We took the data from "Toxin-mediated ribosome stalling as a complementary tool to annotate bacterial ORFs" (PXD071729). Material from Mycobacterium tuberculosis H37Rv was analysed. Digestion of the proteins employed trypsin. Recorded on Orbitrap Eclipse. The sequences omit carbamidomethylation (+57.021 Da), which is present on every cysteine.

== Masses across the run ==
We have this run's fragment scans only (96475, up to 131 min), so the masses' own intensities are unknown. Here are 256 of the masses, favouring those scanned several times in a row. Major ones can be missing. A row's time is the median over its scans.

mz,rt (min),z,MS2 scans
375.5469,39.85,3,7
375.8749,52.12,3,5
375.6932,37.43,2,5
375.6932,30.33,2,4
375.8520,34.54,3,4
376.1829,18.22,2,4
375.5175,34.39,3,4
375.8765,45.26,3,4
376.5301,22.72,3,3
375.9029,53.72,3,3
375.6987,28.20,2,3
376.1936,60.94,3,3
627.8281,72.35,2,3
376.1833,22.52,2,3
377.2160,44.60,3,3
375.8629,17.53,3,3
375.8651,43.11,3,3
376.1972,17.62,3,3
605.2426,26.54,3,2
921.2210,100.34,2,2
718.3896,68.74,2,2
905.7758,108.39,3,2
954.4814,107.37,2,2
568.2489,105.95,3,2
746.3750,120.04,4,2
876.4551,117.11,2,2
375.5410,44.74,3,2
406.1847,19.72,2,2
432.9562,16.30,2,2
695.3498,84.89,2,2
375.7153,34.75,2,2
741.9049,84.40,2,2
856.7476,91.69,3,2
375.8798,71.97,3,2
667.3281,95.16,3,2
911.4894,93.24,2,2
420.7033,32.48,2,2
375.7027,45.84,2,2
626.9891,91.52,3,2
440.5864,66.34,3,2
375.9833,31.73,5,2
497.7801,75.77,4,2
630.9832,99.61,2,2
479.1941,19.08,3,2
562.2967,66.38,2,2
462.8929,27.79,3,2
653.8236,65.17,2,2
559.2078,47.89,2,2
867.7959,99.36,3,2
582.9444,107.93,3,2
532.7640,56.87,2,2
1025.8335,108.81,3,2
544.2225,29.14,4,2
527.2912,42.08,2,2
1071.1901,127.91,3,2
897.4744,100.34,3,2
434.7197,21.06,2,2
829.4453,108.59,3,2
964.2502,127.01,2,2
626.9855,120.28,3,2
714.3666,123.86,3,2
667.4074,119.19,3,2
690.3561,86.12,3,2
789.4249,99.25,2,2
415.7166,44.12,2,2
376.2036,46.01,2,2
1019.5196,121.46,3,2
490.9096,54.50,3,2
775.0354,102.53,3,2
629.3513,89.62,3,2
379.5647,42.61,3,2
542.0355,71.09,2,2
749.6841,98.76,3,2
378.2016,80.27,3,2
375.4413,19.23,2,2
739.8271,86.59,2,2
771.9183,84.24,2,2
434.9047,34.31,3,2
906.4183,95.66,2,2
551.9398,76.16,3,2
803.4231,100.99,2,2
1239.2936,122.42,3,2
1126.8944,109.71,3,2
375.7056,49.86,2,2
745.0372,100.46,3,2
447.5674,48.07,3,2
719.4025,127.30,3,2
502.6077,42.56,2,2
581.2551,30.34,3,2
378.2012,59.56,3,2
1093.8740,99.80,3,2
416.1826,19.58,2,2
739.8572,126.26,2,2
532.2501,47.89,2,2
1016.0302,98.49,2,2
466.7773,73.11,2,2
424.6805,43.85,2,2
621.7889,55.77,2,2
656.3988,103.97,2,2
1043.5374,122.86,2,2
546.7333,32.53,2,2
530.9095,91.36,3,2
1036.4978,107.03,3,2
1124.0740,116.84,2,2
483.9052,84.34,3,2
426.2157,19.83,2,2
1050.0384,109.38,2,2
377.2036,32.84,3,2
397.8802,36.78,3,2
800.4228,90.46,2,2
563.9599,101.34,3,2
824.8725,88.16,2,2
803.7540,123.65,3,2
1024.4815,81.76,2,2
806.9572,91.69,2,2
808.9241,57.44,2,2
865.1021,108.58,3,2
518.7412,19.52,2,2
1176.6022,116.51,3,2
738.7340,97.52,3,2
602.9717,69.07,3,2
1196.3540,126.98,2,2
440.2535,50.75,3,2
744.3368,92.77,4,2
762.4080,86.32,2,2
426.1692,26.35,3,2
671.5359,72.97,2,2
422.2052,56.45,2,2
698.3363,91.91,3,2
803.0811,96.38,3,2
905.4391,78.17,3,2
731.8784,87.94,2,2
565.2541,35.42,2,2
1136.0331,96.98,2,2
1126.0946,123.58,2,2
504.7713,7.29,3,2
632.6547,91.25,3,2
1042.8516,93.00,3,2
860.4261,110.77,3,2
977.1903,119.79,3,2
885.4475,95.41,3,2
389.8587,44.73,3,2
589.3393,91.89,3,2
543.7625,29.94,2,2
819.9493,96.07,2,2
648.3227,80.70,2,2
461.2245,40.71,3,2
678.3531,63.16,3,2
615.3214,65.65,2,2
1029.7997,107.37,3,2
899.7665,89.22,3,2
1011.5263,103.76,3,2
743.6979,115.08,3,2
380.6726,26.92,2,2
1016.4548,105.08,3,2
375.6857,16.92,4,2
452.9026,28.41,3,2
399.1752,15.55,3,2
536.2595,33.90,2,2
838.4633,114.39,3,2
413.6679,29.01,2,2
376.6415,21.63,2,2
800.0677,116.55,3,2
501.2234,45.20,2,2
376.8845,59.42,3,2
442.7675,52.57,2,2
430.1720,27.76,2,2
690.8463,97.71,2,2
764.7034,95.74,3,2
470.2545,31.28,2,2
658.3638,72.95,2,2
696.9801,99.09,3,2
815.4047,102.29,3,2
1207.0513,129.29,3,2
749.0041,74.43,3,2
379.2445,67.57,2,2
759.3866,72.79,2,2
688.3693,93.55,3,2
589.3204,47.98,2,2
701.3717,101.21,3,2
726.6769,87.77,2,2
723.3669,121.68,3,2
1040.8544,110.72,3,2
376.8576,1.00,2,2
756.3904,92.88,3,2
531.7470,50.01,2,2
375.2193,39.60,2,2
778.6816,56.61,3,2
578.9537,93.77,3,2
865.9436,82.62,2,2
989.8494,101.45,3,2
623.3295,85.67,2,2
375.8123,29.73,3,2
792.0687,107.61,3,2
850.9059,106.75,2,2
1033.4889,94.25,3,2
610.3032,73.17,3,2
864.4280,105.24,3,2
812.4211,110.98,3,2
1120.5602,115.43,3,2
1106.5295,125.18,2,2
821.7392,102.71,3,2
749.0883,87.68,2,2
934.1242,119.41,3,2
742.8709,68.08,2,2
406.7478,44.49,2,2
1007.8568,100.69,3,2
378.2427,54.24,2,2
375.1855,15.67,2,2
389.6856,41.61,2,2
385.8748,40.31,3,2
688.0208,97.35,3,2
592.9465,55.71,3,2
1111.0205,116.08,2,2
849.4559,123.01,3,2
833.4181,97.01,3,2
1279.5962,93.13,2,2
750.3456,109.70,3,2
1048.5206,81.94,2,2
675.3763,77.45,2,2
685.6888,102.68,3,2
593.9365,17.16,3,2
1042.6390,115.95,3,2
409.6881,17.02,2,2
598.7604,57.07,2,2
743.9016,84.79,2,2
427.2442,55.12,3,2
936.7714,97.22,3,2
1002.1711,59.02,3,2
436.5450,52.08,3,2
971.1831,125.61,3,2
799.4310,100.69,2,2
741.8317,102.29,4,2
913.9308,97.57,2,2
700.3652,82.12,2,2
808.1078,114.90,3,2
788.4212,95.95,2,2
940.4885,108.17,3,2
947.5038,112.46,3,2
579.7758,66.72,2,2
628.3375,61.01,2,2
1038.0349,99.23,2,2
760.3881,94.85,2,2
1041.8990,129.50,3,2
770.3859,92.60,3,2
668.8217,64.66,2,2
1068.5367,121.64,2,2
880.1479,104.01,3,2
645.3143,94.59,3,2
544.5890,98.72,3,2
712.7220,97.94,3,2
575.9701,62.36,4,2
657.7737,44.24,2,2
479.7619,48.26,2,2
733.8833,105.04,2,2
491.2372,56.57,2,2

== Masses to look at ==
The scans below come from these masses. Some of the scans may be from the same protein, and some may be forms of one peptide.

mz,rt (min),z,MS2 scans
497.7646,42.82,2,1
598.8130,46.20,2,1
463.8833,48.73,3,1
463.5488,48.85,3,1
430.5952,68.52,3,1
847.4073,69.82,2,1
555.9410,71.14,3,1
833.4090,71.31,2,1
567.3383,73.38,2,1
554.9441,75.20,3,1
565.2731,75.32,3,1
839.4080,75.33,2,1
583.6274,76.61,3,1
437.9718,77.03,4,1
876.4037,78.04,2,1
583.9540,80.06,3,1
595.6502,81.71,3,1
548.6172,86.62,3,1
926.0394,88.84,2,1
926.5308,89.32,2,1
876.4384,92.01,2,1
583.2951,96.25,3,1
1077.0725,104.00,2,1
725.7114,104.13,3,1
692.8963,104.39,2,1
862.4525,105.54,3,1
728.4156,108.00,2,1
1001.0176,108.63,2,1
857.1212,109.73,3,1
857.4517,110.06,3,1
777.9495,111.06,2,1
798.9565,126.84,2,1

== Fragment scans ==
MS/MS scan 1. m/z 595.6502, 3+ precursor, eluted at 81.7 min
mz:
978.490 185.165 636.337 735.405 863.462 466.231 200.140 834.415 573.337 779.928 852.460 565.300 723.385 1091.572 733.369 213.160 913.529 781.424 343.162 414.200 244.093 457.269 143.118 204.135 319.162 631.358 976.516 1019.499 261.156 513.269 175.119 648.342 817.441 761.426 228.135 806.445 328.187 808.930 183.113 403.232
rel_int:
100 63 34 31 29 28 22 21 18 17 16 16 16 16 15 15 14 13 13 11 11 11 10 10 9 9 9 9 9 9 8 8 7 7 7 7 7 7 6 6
Putative peptide: APLLRDDAVTCGLIDR
Confidence: 99%
Protein: Possible protease IV SppA (Endopeptidase IV) (Signal peptide peptidase) (sppA, P95072)
Peak annotations:
- 175.12: y1
- 403.23: y3
- 573.34: y5
- 733.37: y6
- 834.42: y7
- 808.93: y14++
- 781.42: b7
- 852.46: b8
Further peaks fit a co-eluting peptide: VLDGAVAVFDGK, 2+, precursor 595.82. Ions: y2 204.14, b2 213.16, y3 319.16, b3 328.19, y4 466.23, y5 565.30, y6 636.34, y7 735.41, y8 806.45, y9 863.46, y10 978.49, y11 1091.57

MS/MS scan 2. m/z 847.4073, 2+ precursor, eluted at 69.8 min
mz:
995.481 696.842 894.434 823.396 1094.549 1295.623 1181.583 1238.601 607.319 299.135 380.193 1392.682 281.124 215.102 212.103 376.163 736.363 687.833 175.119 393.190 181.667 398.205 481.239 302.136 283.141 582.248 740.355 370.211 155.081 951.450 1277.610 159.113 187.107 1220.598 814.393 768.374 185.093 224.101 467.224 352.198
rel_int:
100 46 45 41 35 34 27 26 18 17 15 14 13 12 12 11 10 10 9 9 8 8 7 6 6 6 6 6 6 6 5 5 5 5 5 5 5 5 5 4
Putative peptide: VDSPGGSVTASETIW[Dioxidation]R
Confidence: 90%
Protein: Possible protease IV SppA (Endopeptidase IV) (Signal peptide peptidase) (sppA, P95072)
Peak annotations:
- 175.12: y1
- 393.19: y2
- 607.32: y4
- 736.36: y5
- 823.40: y6
- 894.43: y7
- 995.48: y8
- 1094.55: y9
- 1181.58: y10
- 1238.60: y11
- 1295.62: y12
- 1392.68: y13
- 696.84: y13++
- 740.36: y14++
- 215.10: b2
- 302.14: b3
- 376.16: y2-NH3
- 1220.60: y11-H2O
- 1277.61: y12-H2O
- 687.83: y13-H2O++
- 582.25: b7-H2O
- 187.11: a2
- 155.08: int. PG
- 185.09: int. SP
- 212.10: int. PGG
- 299.14: int. SPGG
- 398.21: int. PGGSV

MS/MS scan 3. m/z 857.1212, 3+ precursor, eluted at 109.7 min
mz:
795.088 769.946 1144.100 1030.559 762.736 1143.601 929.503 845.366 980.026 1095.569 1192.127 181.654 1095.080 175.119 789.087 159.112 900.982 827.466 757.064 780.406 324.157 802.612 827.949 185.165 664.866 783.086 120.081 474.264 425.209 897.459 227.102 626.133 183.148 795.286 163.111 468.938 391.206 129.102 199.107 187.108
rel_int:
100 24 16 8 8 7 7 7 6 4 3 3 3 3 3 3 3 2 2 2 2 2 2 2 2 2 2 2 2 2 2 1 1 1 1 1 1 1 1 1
Putative peptide: SVPPETTGFDPLTVLTGGGRPMALR
Confidence: 90%
Protein: Possible protease IV SppA (Endopeptidase IV) (Signal peptide peptidase) (sppA, P95072)
Peak annotations:
- 175.12: y1
- 664.87: y13++
- 769.95: y15++
- 827.47: y16++
- 900.98: y17++
- 929.50: y18++
- 980.03: y19++
- 1030.56: y20++
- 1095.08: y21++
- 1143.60: y22++
- 762.74: y22+++
- 1192.13: y23++
- 795.09: y23+++
- 187.11: b2
- 897.46: y9-NH3
- 159.11: a2
- 324.16: int. PPE
- 120.08: immonium F
- 1144.10: y22++ isotope

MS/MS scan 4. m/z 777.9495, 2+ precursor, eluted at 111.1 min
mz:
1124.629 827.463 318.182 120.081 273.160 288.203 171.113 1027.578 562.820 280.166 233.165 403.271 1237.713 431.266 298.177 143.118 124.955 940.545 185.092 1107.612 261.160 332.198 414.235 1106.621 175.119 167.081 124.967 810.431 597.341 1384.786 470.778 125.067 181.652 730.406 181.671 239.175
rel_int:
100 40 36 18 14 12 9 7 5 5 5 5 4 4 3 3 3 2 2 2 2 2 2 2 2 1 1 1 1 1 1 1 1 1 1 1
Putative peptide: VAFLPSIPVVEDLR
Confidence: 99%
Protein: Possible protease IV SppA (Endopeptidase IV) (Signal peptide peptidase) (sppA, P95072)
Peak annotations:
- 175.12: y1
- 288.20: y2
- 730.41: y6
- 827.46: y7
- 414.24: y7++
- 940.55: y8
- 470.78: y8++
- 1027.58: y9
- 1124.63: y10
- 562.82: y10++
- 1237.71: y11
- 1384.79: y12
- 171.11: b2
- 318.18: b3
- 431.27: b4
- 810.43: y7-NH3
- 1106.62: y10-H2O
- 1107.61: y10-NH3
- 597.34: b6-H2O
- 143.12: a2
- 403.27: a4
- 167.08: int. PS-H2O
- 185.09: int. PS
- 233.17: int. FL-CO
- 261.16: int. FL
- 280.17: int. LPS-H2O
- 298.18: int. LPS
- 332.20: int. AFL
- 120.08: immonium F

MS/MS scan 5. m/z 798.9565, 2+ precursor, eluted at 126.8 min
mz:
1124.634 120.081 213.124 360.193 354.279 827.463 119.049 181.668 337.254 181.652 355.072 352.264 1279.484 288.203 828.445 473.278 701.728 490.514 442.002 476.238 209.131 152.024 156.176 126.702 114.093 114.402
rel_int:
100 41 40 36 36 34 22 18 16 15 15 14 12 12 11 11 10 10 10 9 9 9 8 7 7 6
Against scan 4, the neutral mass is about 42.01 Da heavier. Recurring here: that scan's y2, y7 and y10. Shifted by that mass: that scan's b2 to 213.12, b3 to 360.19, b4 to 473.28.
Putative peptide: [Acetyl]-VAFLPSIPVVEDLR
Confidence: 90%
Protein: Possible protease IV SppA (Endopeptidase IV) (Signal peptide peptidase) (sppA, P95072)
Peak annotations:
- 288.20: y2
- 827.46: y7
- 1124.63: y10
- 213.12: b2
- 360.19: b3
- 473.28: b4
- 114.09: a1
- 120.08: immonium F

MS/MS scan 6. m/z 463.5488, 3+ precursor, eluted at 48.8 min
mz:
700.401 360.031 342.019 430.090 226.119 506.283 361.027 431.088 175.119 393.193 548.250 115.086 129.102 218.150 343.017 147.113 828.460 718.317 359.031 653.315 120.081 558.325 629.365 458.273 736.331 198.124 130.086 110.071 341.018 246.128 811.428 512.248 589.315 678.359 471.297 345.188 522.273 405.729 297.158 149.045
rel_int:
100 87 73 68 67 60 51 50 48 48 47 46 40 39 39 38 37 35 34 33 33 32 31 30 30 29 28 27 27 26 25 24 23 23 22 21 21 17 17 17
Putative peptide: FREDSTM[Oxidation]LSMR
Confidence: 95%
Alternatives: FREDSTMLSM[Oxidation]R (confidence 5%)
Protein: Ligand-binding SRPBCC domain-containing protein (Rv1443c, O06816)
Peak annotations, taking the likeliest candidate:
- 175.12: y1
- 393.19: y3
- 506.28: y4
- 653.32: y5
- 548.25: b4
- 736.33: b6
- 589.32: y5-CH4SO
- 718.32: b6-H2O
- 120.08: immonium F

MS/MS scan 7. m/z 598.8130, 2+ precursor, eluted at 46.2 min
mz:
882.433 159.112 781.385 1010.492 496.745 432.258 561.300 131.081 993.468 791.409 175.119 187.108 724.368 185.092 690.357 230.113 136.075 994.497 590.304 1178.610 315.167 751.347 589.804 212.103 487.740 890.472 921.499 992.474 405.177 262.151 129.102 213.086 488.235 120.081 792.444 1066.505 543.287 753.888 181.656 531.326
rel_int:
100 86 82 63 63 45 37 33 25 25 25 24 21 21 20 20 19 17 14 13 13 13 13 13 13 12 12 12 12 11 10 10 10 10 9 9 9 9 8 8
Putative peptide: IGFRDQAYAR
Confidence: 60%
Protein: Possible protease IV SppA (Endopeptidase IV) (Signal peptide peptidase) (sppA, P95072), if the peptide is right
Peak annotations:
- 175.12: y1
- 1066.51: y9-NH3
- 589.80: precursor-H2O++
- 590.30: precursor-NH3++
- 120.08: immonium F
- 136.08: immonium Y
Further peaks fit a co-eluting peptide: SVQTGYEGLSR, 2+, precursor 598.80. Ions: b2 187.11, y2 262.15, b3 315.17, y4 432.26, y5 561.30, y6 724.37, y7 781.39, y8 882.43, y9 1010.49

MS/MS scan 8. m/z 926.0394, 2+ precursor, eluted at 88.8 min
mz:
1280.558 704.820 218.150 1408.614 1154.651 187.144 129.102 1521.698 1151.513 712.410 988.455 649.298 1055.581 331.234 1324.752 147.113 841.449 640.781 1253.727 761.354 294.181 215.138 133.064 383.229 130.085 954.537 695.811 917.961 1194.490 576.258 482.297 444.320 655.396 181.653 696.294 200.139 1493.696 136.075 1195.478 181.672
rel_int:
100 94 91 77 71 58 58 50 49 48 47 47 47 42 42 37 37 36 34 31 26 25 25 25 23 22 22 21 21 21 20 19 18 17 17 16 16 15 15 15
Putative peptide: SKPTIAVVTLEGPIVNGR
Confidence: 90%
Protein: Possible protease IV SppA (Endopeptidase IV) (Signal peptide peptidase) (sppA, P95072)
Peak annotations:
- 655.40: y6
- 712.41: y7
- 841.45: y8
- 954.54: y9
- 1055.58: y10
- 1154.65: y11
- 1253.73: y12
- 1324.75: y13
- 383.23: int. PTIA
- 482.30: int. PTIAV
Further peaks fit a co-eluting peptide: TLNDMRQEYEQLIAK, 2+, precursor 926.47. Ions: y1 147.11, b2 215.14, y2 218.15, y3 331.23, y4 444.32, b8 988.46, b9 1151.51, b10 1280.56, b11 1408.61, b12 1521.70

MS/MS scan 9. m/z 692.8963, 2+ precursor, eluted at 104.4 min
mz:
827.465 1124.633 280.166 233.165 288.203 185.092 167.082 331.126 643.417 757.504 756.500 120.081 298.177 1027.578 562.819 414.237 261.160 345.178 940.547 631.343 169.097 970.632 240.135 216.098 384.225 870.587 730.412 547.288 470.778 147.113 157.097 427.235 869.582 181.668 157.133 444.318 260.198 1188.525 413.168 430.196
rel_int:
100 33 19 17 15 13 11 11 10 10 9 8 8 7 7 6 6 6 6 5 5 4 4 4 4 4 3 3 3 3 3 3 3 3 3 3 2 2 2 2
Against scan 4, this peptide measures about 170.11 Da lighter. Shared peaks include that scan's y6, y7, y7++, y8, y8++, y9, y10 and y10++. Moved by the same mass: that scan's b4 to 261.16 (b2 here).
Putative peptide: FLPSIPVVEDLR
Confidence: 99%
Protein: Possible protease IV SppA (Endopeptidase IV) (Signal peptide peptidase) (sppA, P95072)
Peak annotations:
- 288.20: y2
- 631.34: y5
- 730.41: y6
- 827.47: y7
- 414.24: y7++
- 940.55: y8
- 470.78: y8++
- 1027.58: y9
- 1124.63: y10
- 562.82: y10++
- 261.16: b2
- 427.24: b4-H2O
- 233.17: a2
- 157.10: int. PS-CO
- 167.08: int. PS-H2O
- 185.09: int. PS
- 280.17: int. LPS-H2O
- 298.18: int. LPS
- 120.08: immonium F

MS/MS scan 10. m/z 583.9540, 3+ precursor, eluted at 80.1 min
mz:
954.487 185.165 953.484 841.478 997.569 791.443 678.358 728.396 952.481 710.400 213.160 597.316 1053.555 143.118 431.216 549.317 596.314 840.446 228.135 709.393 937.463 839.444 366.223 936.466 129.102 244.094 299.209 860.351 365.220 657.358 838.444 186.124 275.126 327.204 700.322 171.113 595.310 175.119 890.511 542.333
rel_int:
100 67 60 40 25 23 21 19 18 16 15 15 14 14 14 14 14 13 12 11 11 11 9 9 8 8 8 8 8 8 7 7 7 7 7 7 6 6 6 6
Putative peptide: HHGVPN[Deamidated]GCVLEFNLR
Confidence: 95%
Protein: Possible protease IV SppA (Endopeptidase IV) (Signal peptide peptidase) (sppA, P95072)
Peak annotations:
- 175.12: y1
- 549.32: y4
- 678.36: y5
- 791.44: y6
- 890.51: y7
- 275.13: b2
- 431.22: b4
- 700.32: b7
- 860.35: b8

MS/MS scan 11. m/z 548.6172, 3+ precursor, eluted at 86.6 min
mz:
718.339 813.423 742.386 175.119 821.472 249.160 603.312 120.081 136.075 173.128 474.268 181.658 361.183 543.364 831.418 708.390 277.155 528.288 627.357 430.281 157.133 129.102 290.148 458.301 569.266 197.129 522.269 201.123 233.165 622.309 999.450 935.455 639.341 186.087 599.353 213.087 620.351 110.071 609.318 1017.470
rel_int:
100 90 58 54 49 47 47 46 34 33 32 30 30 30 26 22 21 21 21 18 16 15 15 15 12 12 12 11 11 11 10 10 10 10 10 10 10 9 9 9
Putative peptide: SRNIGVDALDELADR
Confidence: 99%
Protein: Possible protease IV SppA (Endopeptidase IV) (Signal peptide peptidase) (sppA, P95072)
Peak annotations:
- 175.12: y1
- 290.15: y2
- 361.18: y3
- 474.27: y4
- 603.31: y5
- 718.34: y6
- 831.42: y7
- 528.29: b5
- 627.36: b6
- 742.39: b7
- 813.42: b8

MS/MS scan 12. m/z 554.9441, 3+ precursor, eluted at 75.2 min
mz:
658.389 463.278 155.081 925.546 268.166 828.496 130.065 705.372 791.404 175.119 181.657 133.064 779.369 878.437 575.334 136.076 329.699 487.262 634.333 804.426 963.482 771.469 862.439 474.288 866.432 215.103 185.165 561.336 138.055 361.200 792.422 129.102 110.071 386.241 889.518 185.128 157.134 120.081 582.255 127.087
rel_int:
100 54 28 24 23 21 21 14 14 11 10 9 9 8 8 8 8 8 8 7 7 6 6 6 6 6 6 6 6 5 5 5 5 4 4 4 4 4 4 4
Putative peptide: VDSPGGSVTASETIWR isolated at M+1
Confidence: 90%
Protein: Possible protease IV SppA (Endopeptidase IV) (Signal peptide peptidase) (sppA, P95072)
Peak annotations:
- 175.12: y1
- 361.20: y2
- 474.29: y3
- 575.33: y4
- 791.40: y6
- 862.44: y7
- 963.48: y8
- 215.10: b2
- 582.26: b7-H2O

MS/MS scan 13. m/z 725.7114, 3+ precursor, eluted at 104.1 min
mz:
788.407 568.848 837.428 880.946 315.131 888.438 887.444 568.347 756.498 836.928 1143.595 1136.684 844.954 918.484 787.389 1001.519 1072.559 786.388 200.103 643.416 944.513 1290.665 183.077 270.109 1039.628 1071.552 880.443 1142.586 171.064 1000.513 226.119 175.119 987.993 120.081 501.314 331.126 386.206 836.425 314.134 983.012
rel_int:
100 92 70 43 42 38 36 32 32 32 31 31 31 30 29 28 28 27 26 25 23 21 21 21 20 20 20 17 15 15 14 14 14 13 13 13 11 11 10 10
Putative peptide: GGPQFLPLGPSSAGGDTIAAALR and a sodium ion in place of a proton (+21.982 Da), position not fixed by the fragments
Confidence: 40%
Protein: Possible protease IV SppA (Endopeptidase IV) (Signal peptide peptidase) (sppA, P95072), if the peptide is right
Peak annotations:
- 175.12: y1
- 501.31: y5
- 788.41: y17++
- 844.95: y18++
- 918.48: y19++
- 120.08: immonium F

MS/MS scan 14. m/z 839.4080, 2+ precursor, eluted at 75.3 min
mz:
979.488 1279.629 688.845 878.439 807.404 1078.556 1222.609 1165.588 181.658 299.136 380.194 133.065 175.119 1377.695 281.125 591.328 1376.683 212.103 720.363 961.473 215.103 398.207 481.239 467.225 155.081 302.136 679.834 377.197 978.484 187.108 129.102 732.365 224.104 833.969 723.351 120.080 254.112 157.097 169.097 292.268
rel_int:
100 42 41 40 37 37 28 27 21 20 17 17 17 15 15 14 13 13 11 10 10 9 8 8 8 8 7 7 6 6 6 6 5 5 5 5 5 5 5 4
Relative to scan 2, the neutral mass is about 16.00 Da lighter. Shared peaks include scan 2's b2, b3 and y1. Shifted by that mass: scan 2's y2 to 377.20, y4 to 591.33, y5 to 720.36, y6 to 807.40, y7 to 878.44.
Putative peptide: VDSPGGSVTASETIW[Oxidation]R
Confidence: 90%
Protein: Possible protease IV SppA (Endopeptidase IV) (Signal peptide peptidase) (sppA, P95072)
Peak annotations:
- 175.12: y1
- 377.20: y2
- 591.33: y4
- 720.36: y5
- 807.40: y6
- 878.44: y7
- 979.49: y8
- 1078.56: y9
- 1165.59: y10
- 1222.61: y11
- 1279.63: y12
- 1376.68: y13
- 688.85: y13++
- 732.37: y14++
- 215.10: b2
- 302.14: b3
- 961.47: y8-H2O
- 481.24: y8-H2O++
- 679.83: y13-H2O++
- 723.35: y14-H2O++
- 187.11: a2
- 155.08: int. PG
- 212.10: int. PGG
- 299.14: int. SPGG
- 398.21: int. PGGSV
- 1377.70: y13 isotope

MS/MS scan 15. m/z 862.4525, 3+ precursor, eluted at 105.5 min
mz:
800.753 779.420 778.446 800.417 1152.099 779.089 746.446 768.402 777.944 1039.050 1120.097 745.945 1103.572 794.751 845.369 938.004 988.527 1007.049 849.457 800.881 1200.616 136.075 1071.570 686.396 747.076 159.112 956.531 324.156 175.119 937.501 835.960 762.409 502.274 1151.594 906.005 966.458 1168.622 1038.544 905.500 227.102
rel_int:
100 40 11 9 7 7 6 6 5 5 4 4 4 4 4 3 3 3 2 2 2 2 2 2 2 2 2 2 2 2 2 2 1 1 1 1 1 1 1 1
Against scan 3, this peptide measures about 15.99 Da heavier. The peaks in common include scan 3's y1. Moved by the same mass, divided by the ion's charge: scan 3's y15++ to 777.94, y18++ to 937.50, y20++ to 1038.54, y22++ to 1151.59, y23+++ to 800.42.
Putative peptide: SVPPETTGFDPLTVLTGGGRPM[Oxidation]ALR
Confidence: 60%
Protein: Possible protease IV SppA (Endopeptidase IV) (Signal peptide peptidase) (sppA, P95072), if the peptide is right
Peak annotations:
- 175.12: y1
- 777.94: y15++
- 937.50: y18++
- 1038.54: y20++
- 1151.59: y22++
- 800.42: y23+++
- 745.95: y15-CH4SO++
- 905.50: y18-CH4SO++
- 159.11: a2
- 746.45: y15-CH4SO++ isotope
- 906.01: y18-CH4SO++ isotope
- 938.00: y18++ isotope

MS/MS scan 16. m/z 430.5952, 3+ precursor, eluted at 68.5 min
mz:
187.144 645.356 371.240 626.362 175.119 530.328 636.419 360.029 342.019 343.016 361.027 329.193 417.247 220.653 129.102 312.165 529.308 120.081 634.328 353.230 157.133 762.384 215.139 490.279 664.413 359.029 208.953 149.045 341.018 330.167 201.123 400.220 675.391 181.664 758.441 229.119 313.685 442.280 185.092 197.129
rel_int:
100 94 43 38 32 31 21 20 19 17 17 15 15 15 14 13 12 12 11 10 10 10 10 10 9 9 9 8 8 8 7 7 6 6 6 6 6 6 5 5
Putative peptide: RLTPPVPSIPGR
Confidence: 99%
Protein: Possible protease IV SppA (Endopeptidase IV) (Signal peptide peptidase) (sppA, P95072)
Peak annotations:
- 175.12: y1
- 329.19: y3
- 442.28: y4
- 529.31: y5
- 626.36: y6
- 313.69: y6++
- 371.24: b3
- 664.41: b6
- 312.17: y3-NH3
- 353.23: b3-H2O
- 636.42: a6

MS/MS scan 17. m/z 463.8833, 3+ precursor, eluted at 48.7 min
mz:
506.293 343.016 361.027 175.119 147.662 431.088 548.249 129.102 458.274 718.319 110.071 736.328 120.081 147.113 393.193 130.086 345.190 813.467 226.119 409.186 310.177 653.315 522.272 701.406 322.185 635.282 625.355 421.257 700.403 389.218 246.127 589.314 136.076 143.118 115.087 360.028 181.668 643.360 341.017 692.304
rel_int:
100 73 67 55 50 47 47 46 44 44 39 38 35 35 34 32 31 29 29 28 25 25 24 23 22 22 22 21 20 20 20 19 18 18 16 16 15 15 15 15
Putative peptide: FREDSTMLSM[Oxidation]R isolated at M+1
Confidence: 95%
Protein: Ligand-binding SRPBCC domain-containing protein (Rv1443c, O06816)
Peak annotations:
- 175.12: y1
- 409.19: y3
- 522.27: y4
- 653.32: y5
- 548.25: b4
- 635.28: b5
- 736.33: b6
- 345.19: y3-CH4SO
- 458.27: y4-CH4SO
- 589.31: y5-CH4SO
- 718.32: b6-H2O
- 120.08: immonium F

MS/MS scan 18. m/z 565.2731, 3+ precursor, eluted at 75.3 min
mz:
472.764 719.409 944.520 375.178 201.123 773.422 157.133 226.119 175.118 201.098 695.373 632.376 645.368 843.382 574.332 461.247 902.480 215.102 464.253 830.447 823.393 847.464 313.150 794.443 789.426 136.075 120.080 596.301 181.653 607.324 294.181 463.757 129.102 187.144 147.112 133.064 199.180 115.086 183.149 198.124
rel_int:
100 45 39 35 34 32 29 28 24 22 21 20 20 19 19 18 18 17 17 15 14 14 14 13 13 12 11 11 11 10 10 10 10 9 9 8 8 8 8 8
Putative peptide: VDSPGGSVTASETIW[Dioxidation]R
Confidence: 40%
Protein: Possible protease IV SppA (Endopeptidase IV) (Signal peptide peptidase) (sppA, P95072), if the peptide is right
Peak annotations:
- 175.12: y1
- 607.32: y4
- 823.39: y6
- 215.10: b2
- 375.18: y2-H2O

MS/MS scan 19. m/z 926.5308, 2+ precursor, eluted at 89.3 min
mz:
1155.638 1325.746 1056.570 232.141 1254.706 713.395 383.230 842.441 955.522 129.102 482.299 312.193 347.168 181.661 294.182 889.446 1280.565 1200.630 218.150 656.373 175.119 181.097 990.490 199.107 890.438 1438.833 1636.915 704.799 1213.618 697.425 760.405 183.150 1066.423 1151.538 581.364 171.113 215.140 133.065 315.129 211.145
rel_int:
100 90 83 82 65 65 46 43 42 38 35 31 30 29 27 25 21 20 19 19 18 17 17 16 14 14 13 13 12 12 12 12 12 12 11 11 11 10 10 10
Relative to scan 8, this peptide measures about 0.98 Da heavier. Shifted by that mass: that scan's y6 to 656.37, y7 to 713.40, y8 to 842.44, y9 to 955.52, y10 to 1056.57.
Putative peptide: SKPTIAVVTLEGPIVN[Deamidated]GR
Confidence: 95%
Protein: Possible protease IV SppA (Endopeptidase IV) (Signal peptide peptidase) (sppA, P95072)
Peak annotations:
- 175.12: y1
- 232.14: y2
- 347.17: y3
- 656.37: y6
- 713.40: y7
- 842.44: y8
- 955.52: y9
- 1056.57: y10
- 1155.64: y11
- 1254.71: y12
- 1325.75: y13
- 1438.83: y14
- 1636.92: y16
- 697.43: b7
- 199.11: b2-NH3
- 171.11: int. AV
- 183.15: int. PI-CO
- 211.15: int. PI
- 215.14: int. TI
- 294.18: int. PTI-H2O
- 312.19: int. PTI
- 383.23: int. PTIA
- 482.30: int. PTIAV
- 581.36: int. PTIAVV

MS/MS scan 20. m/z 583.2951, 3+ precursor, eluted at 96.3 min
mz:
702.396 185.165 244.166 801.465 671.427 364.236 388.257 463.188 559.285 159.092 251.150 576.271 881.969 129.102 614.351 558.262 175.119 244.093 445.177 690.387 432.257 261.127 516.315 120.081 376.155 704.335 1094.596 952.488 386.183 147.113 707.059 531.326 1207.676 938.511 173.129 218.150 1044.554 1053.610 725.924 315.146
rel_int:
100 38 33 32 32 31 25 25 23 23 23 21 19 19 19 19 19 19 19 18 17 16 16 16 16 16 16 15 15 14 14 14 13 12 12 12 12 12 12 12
Putative peptide: M[Oxidation]LDSLQDQVWQAVAK
Confidence: 99%
Protein: Possible protease IV SppA (Endopeptidase IV) (Signal peptide peptidase) (sppA, P95072)
Peak annotations:
- 147.11: y1
- 218.15: y2
- 388.26: y4
- 516.32: y5
- 702.40: y6
- 801.47: y7
- 1044.55: y9
- 261.13: b2
- 376.16: b3
- 463.19: b4
- 576.27: b5
- 704.34: b6
- 129.10: y1-H2O
- 445.18: b4-H2O
- 558.26: b5-H2O
- 244.09: int. QD
- 315.15: int. WQ
- 386.18: int. WQA
- 159.09: immonium W

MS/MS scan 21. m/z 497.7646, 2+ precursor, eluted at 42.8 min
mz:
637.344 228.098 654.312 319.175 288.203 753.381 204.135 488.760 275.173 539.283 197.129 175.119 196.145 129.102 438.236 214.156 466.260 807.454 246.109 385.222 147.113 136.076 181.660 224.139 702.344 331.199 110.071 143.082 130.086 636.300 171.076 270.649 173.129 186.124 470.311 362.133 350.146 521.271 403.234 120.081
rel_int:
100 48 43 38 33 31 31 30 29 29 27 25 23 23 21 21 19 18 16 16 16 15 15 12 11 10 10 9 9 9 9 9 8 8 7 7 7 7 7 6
Putative peptide: QLVDTYAGK
Confidence: 99%
Protein: Amino-acid acetyltransferase (argA, O33289)
Peak annotations:
- 147.11: y1
- 204.14: y2
- 275.17: y3
- 438.24: y4
- 539.28: y5
- 654.31: y6
- 753.38: y7
- 129.10: y1-H2O
- 130.09: y1-NH3
- 186.12: y2-H2O
- 521.27: y5-H2O
- 636.30: y6-H2O
- 224.14: b2-H2O
- 702.34: b6-H2O
- 214.16: a2
- 488.76: precursor-H2O++
- 136.08: immonium Y
Further peaks fit a co-eluting peptide: STGLPHDLR, 2+, precursor 498.27. Ions: y1 175.12, b3 246.11, y2 288.20, y3 403.23, y5 637.34, y7 807.45

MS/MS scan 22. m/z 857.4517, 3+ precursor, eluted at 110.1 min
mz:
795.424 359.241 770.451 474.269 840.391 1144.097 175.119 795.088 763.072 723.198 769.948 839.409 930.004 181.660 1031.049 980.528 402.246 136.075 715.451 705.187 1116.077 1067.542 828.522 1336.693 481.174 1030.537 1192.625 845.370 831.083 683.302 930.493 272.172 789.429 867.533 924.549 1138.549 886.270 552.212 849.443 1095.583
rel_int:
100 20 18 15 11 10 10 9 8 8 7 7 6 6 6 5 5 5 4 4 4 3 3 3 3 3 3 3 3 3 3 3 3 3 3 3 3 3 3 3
Putative peptide: none found

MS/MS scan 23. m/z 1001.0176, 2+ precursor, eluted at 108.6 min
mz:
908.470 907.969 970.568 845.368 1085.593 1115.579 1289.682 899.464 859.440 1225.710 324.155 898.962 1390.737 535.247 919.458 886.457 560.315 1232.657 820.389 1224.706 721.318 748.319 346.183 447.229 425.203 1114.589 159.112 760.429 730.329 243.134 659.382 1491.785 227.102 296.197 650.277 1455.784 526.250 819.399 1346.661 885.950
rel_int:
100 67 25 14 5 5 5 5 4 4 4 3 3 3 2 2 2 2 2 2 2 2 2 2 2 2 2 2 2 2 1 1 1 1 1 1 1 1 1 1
Putative peptide: SVPPETTGFDPLTVLTGGGR
Confidence: 99%
Protein: Possible protease IV SppA (Endopeptidase IV) (Signal peptide peptidase) (sppA, P95072)
Peak annotations:
- 346.18: y4
- 447.23: y5
- 560.32: y6
- 659.38: y7
- 760.43: y8
- 970.57: y10
- 1085.59: y11
- 1232.66: y12
- 1289.68: y13
- 1390.74: y14
- 1491.79: y15
- 859.44: y17++
- 907.97: y18++
- 898.96: y18-H2O++
- 159.11: a2
- 227.10: int. PE
- 324.16: int. PPE
- 425.20: int. PPET
- 526.25: int. PPETT
- 899.46: y18-H2O++ isotope
- 908.47: y18++ isotope

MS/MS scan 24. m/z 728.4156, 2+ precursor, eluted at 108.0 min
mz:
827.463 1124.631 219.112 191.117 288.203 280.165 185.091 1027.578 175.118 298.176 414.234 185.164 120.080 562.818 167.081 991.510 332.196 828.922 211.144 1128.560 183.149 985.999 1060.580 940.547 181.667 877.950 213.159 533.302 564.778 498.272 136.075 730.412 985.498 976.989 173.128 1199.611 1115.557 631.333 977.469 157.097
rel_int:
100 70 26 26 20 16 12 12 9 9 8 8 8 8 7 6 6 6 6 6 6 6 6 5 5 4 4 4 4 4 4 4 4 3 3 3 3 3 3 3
Compared with scan 9, this peptide measures about 71.04 Da heavier. The peaks in common include scan 9's y2, y6, y7, y7++, y8, y9, y10 and y10++. Moved by the same mass: that scan's b2 to 332.20 (b3 here).
Putative peptide: AFLPSIPVVEDLR
Confidence: 99%
Protein: Possible protease IV SppA (Endopeptidase IV) (Signal peptide peptidase) (sppA, P95072)
Peak annotations:
- 175.12: y1
- 288.20: y2
- 730.41: y6
- 827.46: y7
- 414.23: y7++
- 940.55: y8
- 1027.58: y9
- 1124.63: y10
- 562.82: y10++
- 219.11: b2
- 332.20: b3
- 498.27: b5-H2O
- 191.12: a2
- 157.10: int. PS-CO
- 167.08: int. PS-H2O
- 183.15: int. LP-CO
- 185.09: int. PS
- 211.14: int. LP
- 280.17: int. LPS-H2O
- 298.18: int. LPS
- 120.08: immonium F

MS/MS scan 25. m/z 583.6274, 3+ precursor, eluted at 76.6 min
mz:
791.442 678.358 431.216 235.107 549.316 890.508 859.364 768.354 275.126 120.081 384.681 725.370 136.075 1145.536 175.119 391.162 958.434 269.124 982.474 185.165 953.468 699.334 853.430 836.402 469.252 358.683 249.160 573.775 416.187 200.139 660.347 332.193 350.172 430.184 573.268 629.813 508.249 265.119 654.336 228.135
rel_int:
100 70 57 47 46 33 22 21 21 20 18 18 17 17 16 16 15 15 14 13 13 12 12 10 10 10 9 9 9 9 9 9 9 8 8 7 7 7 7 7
Relative to scan 10, the neutral mass is about 0.98 Da lighter. Recurring here: scan 10's b2, b4, y1, y4, y5, y6 and y7. Moved by the same mass: that scan's b7 to 699.33, b8 to 859.36.
Putative peptide: HHGVPNGCVLEFNLR
Confidence: 99%
Protein: Possible protease IV SppA (Endopeptidase IV) (Signal peptide peptidase) (sppA, P95072)
Peak annotations:
- 175.12: y1
- 549.32: y4
- 678.36: y5
- 791.44: y6
- 890.51: y7
- 275.13: b2
- 431.22: b4
- 699.33: b7
- 350.17: b7++
- 859.36: b8
- 430.18: b8++
- 958.43: b9
- 660.35: y5-H2O
- 200.14: int. NL-CO
- 228.14: int. NL
- 269.12: int. PNG
- 391.16: int. EFN
- 120.08: immonium F

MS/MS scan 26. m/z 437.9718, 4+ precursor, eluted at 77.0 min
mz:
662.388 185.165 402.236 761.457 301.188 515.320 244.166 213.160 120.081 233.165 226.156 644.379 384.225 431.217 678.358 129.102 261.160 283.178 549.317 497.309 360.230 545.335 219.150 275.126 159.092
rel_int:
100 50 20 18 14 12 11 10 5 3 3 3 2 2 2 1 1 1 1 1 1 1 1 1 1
Same neutral mass as scan 25, at another charge and at about the same time. The peaks in common include that scan's b2, b4, y4 and y5.
Putative peptide: HHGVPNGCVLEFNLR
Confidence: 90%
Protein: Possible protease IV SppA (Endopeptidase IV) (Signal peptide peptidase) (sppA, P95072)
Peak annotations:
- 549.32: y4
- 678.36: y5
- 275.13: b2
- 431.22: b4
- 120.08: immonium F
Further peaks fit a co-eluting peptide: LVFLTGPK, 2+, precursor 437.77. Ions: b2 213.16, y2 244.17, y3 301.19, b3 360.23, y4 402.24, y5 515.32, y6 662.39, y7 761.46

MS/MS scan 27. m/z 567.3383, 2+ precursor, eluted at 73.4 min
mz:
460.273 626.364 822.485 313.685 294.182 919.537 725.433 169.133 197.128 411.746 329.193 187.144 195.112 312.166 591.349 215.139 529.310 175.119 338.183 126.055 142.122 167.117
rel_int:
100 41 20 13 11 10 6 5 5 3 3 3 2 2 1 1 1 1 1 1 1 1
Against scan 16, the neutral mass is about 156.10 Da lighter. The peaks in common include that scan's y1, y3, y5, y6 and y6++. Shifted by that mass: that scan's b3 to 215.14 (b2 here).
Putative peptide: LTPPVPSIPGR
Confidence: 99%
Protein: Possible protease IV SppA (Endopeptidase IV) (Signal peptide peptidase) (sppA, P95072)
Peak annotations:
- 175.12: y1
- 329.19: y3
- 529.31: y5
- 626.36: y6
- 313.69: y6++
- 725.43: y7
- 822.49: y8
- 411.75: y8++
- 919.54: y9
- 460.27: y9++
- 215.14: b2
- 312.17: y3-NH3
- 197.13: b2-H2O
- 294.18: b3-H2O
- 187.14: a2
- 167.12: int. PP-CO
- 195.11: int. PP
- 591.35: int. PPVPSI

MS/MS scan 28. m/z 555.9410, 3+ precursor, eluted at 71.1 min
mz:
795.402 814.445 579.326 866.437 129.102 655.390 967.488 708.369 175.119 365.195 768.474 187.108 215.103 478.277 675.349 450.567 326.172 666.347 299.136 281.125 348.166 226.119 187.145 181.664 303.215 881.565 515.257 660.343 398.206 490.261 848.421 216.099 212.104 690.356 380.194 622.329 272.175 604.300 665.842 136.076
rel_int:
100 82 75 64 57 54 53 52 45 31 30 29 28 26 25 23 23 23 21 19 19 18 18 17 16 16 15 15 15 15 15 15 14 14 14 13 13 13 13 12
Against scan 14, this peptide measures about 12.00 Da lighter. Recurring here: that scan's b2 and y1. Moved by the same mass: that scan's y2 to 365.20, y4 to 579.33, y5 to 708.37, y6 to 795.40, y7 to 866.44.
Putative peptide: VDSPGGSVTASETIW[Trp->Kynurenin]R
Confidence: 90%
Protein: Possible protease IV SppA (Endopeptidase IV) (Signal peptide peptidase) (sppA, P95072)
Peak annotations:
- 175.12: y1
- 365.20: y2
- 478.28: y3
- 579.33: y4
- 708.37: y5
- 795.40: y6
- 398.21: y6++
- 866.44: y7
- 967.49: y8
- 215.10: b2
- 348.17: y2-NH3
- 690.36: y5-H2O
- 848.42: y7-H2O
- 187.11: a2
- 212.10: int. PGG
- 299.14: int. SPGG

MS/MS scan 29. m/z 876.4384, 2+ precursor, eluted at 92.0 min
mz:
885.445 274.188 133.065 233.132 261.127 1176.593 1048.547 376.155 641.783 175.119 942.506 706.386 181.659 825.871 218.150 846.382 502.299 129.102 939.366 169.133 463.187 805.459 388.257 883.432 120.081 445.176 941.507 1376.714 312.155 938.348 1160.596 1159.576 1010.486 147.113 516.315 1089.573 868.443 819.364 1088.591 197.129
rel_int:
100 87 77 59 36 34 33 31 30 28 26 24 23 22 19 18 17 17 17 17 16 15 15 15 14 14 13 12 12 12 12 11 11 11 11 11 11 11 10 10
Against scan 20, this peptide measures about 4.00 Da heavier. The peaks in common include that scan's b2, b3, b4, y1, y2, y4 and y5. Shifted by that mass: scan 20's y6 to 706.39, y7 to 805.46, y9 to 1048.55.
Putative peptide: M[Oxidation]LDSLQDQVW[Trp->Kynurenin]QAVAK
Confidence: 90%
Protein: Possible protease IV SppA (Endopeptidase IV) (Signal peptide peptidase) (sppA, P95072)
Peak annotations:
- 147.11: y1
- 218.15: y2
- 388.26: y4
- 516.32: y5
- 706.39: y6
- 805.46: y7
- 1048.55: y9
- 1176.59: y10
- 1376.71: y12
- 261.13: b2
- 376.16: b3
- 463.19: b4
- 819.36: b7
- 129.10: y1-H2O
- 1159.58: y10-NH3
- 197.13: b2-CH4SO
- 312.16: b3-CH4SO
- 445.18: b4-H2O
- 233.13: a2

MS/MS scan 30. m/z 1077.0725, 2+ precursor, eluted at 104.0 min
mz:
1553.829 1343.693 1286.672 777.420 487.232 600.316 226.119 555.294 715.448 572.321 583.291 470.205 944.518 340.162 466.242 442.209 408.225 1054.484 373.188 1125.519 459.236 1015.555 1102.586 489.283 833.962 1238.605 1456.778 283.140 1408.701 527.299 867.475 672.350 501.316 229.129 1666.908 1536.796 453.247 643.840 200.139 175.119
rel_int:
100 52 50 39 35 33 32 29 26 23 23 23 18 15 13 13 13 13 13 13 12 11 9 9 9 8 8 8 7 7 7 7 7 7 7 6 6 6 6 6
Putative peptide: GGPQFLPLGPSSAGGDTIAAALR
Confidence: 99%
Protein: Possible protease IV SppA (Endopeptidase IV) (Signal peptide peptidase) (sppA, P95072)
Peak annotations:
- 175.12: y1
- 501.32: y5
- 715.45: y7
- 944.52: y10
- 1015.56: y11
- 1102.59: y12
- 1286.67: y14
- 643.84: y14++
- 1343.69: y15
- 672.35: y15++
- 1456.78: y16
- 1553.83: y17
- 777.42: y17++
- 1666.91: y18
- 833.96: y18++
- 340.16: b4
- 487.23: b5
- 600.32: b6
- 867.48: b9
- 1536.80: y17-NH3
- 470.21: b5-NH3
- 583.29: b6-NH3
- 459.24: a5
- 572.32: a6
- 226.12: int. PQ
- 283.14: int. GPQ
- 373.19: int. PQF
Further peaks fit a co-eluting peptide: NLCDLGAGLLAGESVTDGSFR, 2+, precursor 1076.52. Ions: y4 466.24, y10 1054.48, y11 1125.52, y12 1238.61, y14 1408.70

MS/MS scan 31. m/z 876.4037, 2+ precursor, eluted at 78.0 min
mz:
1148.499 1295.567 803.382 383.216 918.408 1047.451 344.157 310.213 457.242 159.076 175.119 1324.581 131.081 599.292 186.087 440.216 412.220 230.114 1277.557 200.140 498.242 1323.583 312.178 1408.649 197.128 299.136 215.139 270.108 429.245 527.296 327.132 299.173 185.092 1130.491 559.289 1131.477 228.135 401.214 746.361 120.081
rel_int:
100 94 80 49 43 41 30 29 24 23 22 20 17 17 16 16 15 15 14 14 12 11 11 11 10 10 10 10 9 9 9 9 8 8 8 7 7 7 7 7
Putative peptide: SAANLFTEDGFTDAHR
Confidence: 99%
Protein: Possible protease IV SppA (Endopeptidase IV) (Signal peptide peptidase) (sppA, P95072)
Peak annotations:
- 175.12: y1
- 312.18: y2
- 383.22: y3
- 498.24: y4
- 599.29: y5
- 746.36: y6
- 803.38: y7
- 918.41: y8
- 1047.45: y9
- 1148.50: y10
- 1295.57: y11
- 1408.65: y12
- 159.08: b2
- 230.11: b3
- 344.16: b4
- 457.24: b5
- 1130.49: y10-H2O
- 1131.48: y10-NH3
- 1277.56: y11-H2O
- 327.13: b4-NH3
- 440.22: b5-NH3
- 131.08: a2
- 429.25: a5
- 186.09: int. AN
- 200.14: int. NL-CO
- 228.14: int. NL
- 299.17: int. ANL
- 120.08: immonium F

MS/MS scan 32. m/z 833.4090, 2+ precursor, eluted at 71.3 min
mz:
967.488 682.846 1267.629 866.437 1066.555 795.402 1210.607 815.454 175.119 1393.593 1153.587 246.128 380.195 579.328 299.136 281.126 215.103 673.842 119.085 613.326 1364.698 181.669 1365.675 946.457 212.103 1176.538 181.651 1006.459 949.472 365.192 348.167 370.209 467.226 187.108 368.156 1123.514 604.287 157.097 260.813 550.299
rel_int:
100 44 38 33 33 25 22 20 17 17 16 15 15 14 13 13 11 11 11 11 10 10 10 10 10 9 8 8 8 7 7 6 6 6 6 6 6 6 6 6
The same neutral mass as scan 28, at another charge and at about the same time. The peaks in common include scan 28's b2, y1, y2, y4, y6, y7 and y8.
Putative peptide: VDSPGGSVTASETIW[Trp->Kynurenin]R
Confidence: 90%
Protein: Possible protease IV SppA (Endopeptidase IV) (Signal peptide peptidase) (sppA, P95072)
Peak annotations:
- 175.12: y1
- 365.19: y2
- 579.33: y4
- 795.40: y6
- 866.44: y7
- 967.49: y8
- 1066.56: y9
- 1153.59: y10
- 1210.61: y11
- 1267.63: y12
- 682.85: y13++
- 215.10: b2
- 348.17: y2-NH3
- 949.47: y8-H2O
- 673.84: y13-H2O++
- 187.11: a2
- 212.10: int. PGG
- 299.14: int. SPGG

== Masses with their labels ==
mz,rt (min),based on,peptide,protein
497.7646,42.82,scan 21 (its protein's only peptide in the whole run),QLVDTYAGK,argA (rests on one peptide)
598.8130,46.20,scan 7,IGFRDQAYAR (uncertain),"sppA, if the peptide is right"
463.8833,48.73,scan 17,FREDSTMLSM[Oxidation]R isolated at M+1,Ligand-binding SRPBCC domain-containing protein (O06816)
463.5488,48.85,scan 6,FREDSTM[Oxidation]LSMR (site uncertain),Ligand-binding SRPBCC domain-containing protein (O06816)
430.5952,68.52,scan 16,RLTPPVPSIPGR,sppA
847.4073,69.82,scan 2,VDSPGGSVTASETIW[Dioxidation]R,sppA
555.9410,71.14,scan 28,VDSPGGSVTASETIW[Trp->Kynurenin]R,sppA
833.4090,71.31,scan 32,VDSPGGSVTASETIW[Trp->Kynurenin]R,sppA
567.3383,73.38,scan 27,LTPPVPSIPGR,sppA
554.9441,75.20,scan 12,VDSPGGSVTASETIWR isolated at M+1,sppA
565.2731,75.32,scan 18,VDSPGGSVTASETIW[Dioxidation]R (only a guess),"sppA, if the peptide is right"
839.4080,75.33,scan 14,VDSPGGSVTASETIW[Oxidation]R,sppA
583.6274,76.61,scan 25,HHGVPNGCVLEFNLR,sppA
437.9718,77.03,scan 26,HHGVPNGCVLEFNLR,sppA
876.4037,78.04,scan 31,SAANLFTEDGFTDAHR,sppA
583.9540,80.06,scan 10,HHGVPN[Deamidated]GCVLEFNLR,sppA
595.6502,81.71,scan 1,APLLRDDAVTCGLIDR,sppA
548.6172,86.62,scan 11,SRNIGVDALDELADR,sppA
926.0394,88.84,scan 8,SKPTIAVVTLEGPIVNGR,sppA
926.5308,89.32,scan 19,SKPTIAVVTLEGPIVN[Deamidated]GR,sppA
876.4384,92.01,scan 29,M[Oxidation]LDSLQDQVW[Trp->Kynurenin]QAVAK,sppA
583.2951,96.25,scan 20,M[Oxidation]LDSLQDQVWQAVAK,sppA
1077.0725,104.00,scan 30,GGPQFLPLGPSSAGGDTIAAALR,sppA
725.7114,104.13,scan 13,"GGPQFLPLGPSSAGGDTIAAALR plus a sodium ion in place of a proton (+21.982 Da), site not determined (only a guess)","sppA, if the peptide is right"
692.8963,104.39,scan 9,FLPSIPVVEDLR,sppA
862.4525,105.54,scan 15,SVPPETTGFDPLTVLTGGGRPM[Oxidation]ALR (uncertain),"sppA, if the peptide is right"
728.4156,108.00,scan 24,AFLPSIPVVEDLR,sppA
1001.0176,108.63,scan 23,SVPPETTGFDPLTVLTGGGR,sppA
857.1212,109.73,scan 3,SVPPETTGFDPLTVLTGGGRPMALR,sppA
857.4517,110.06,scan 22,unassigned,-
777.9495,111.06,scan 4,VAFLPSIPVVEDLR,sppA
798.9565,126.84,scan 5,[Acetyl]-VAFLPSIPVVEDLR,sppA

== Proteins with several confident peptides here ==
- Scans 1, 2, 3, 4, 5, 8, 9, 10, 11, 12, 14, 16, 19, 20, 23, 24, 25, 26, 27, 28, 29, 30, 31 and 32: 15 peptides of Possible protease IV SppA (Endopeptidase IV) (Signal peptide peptidase) (sppA, P95072). These scans cover residues 25-38, 49-88, 199-214, 220-265, 315-326, 328-368 and 383-398 of its 623 residues. Scans 7, 13, 15 and 18 may belong here too.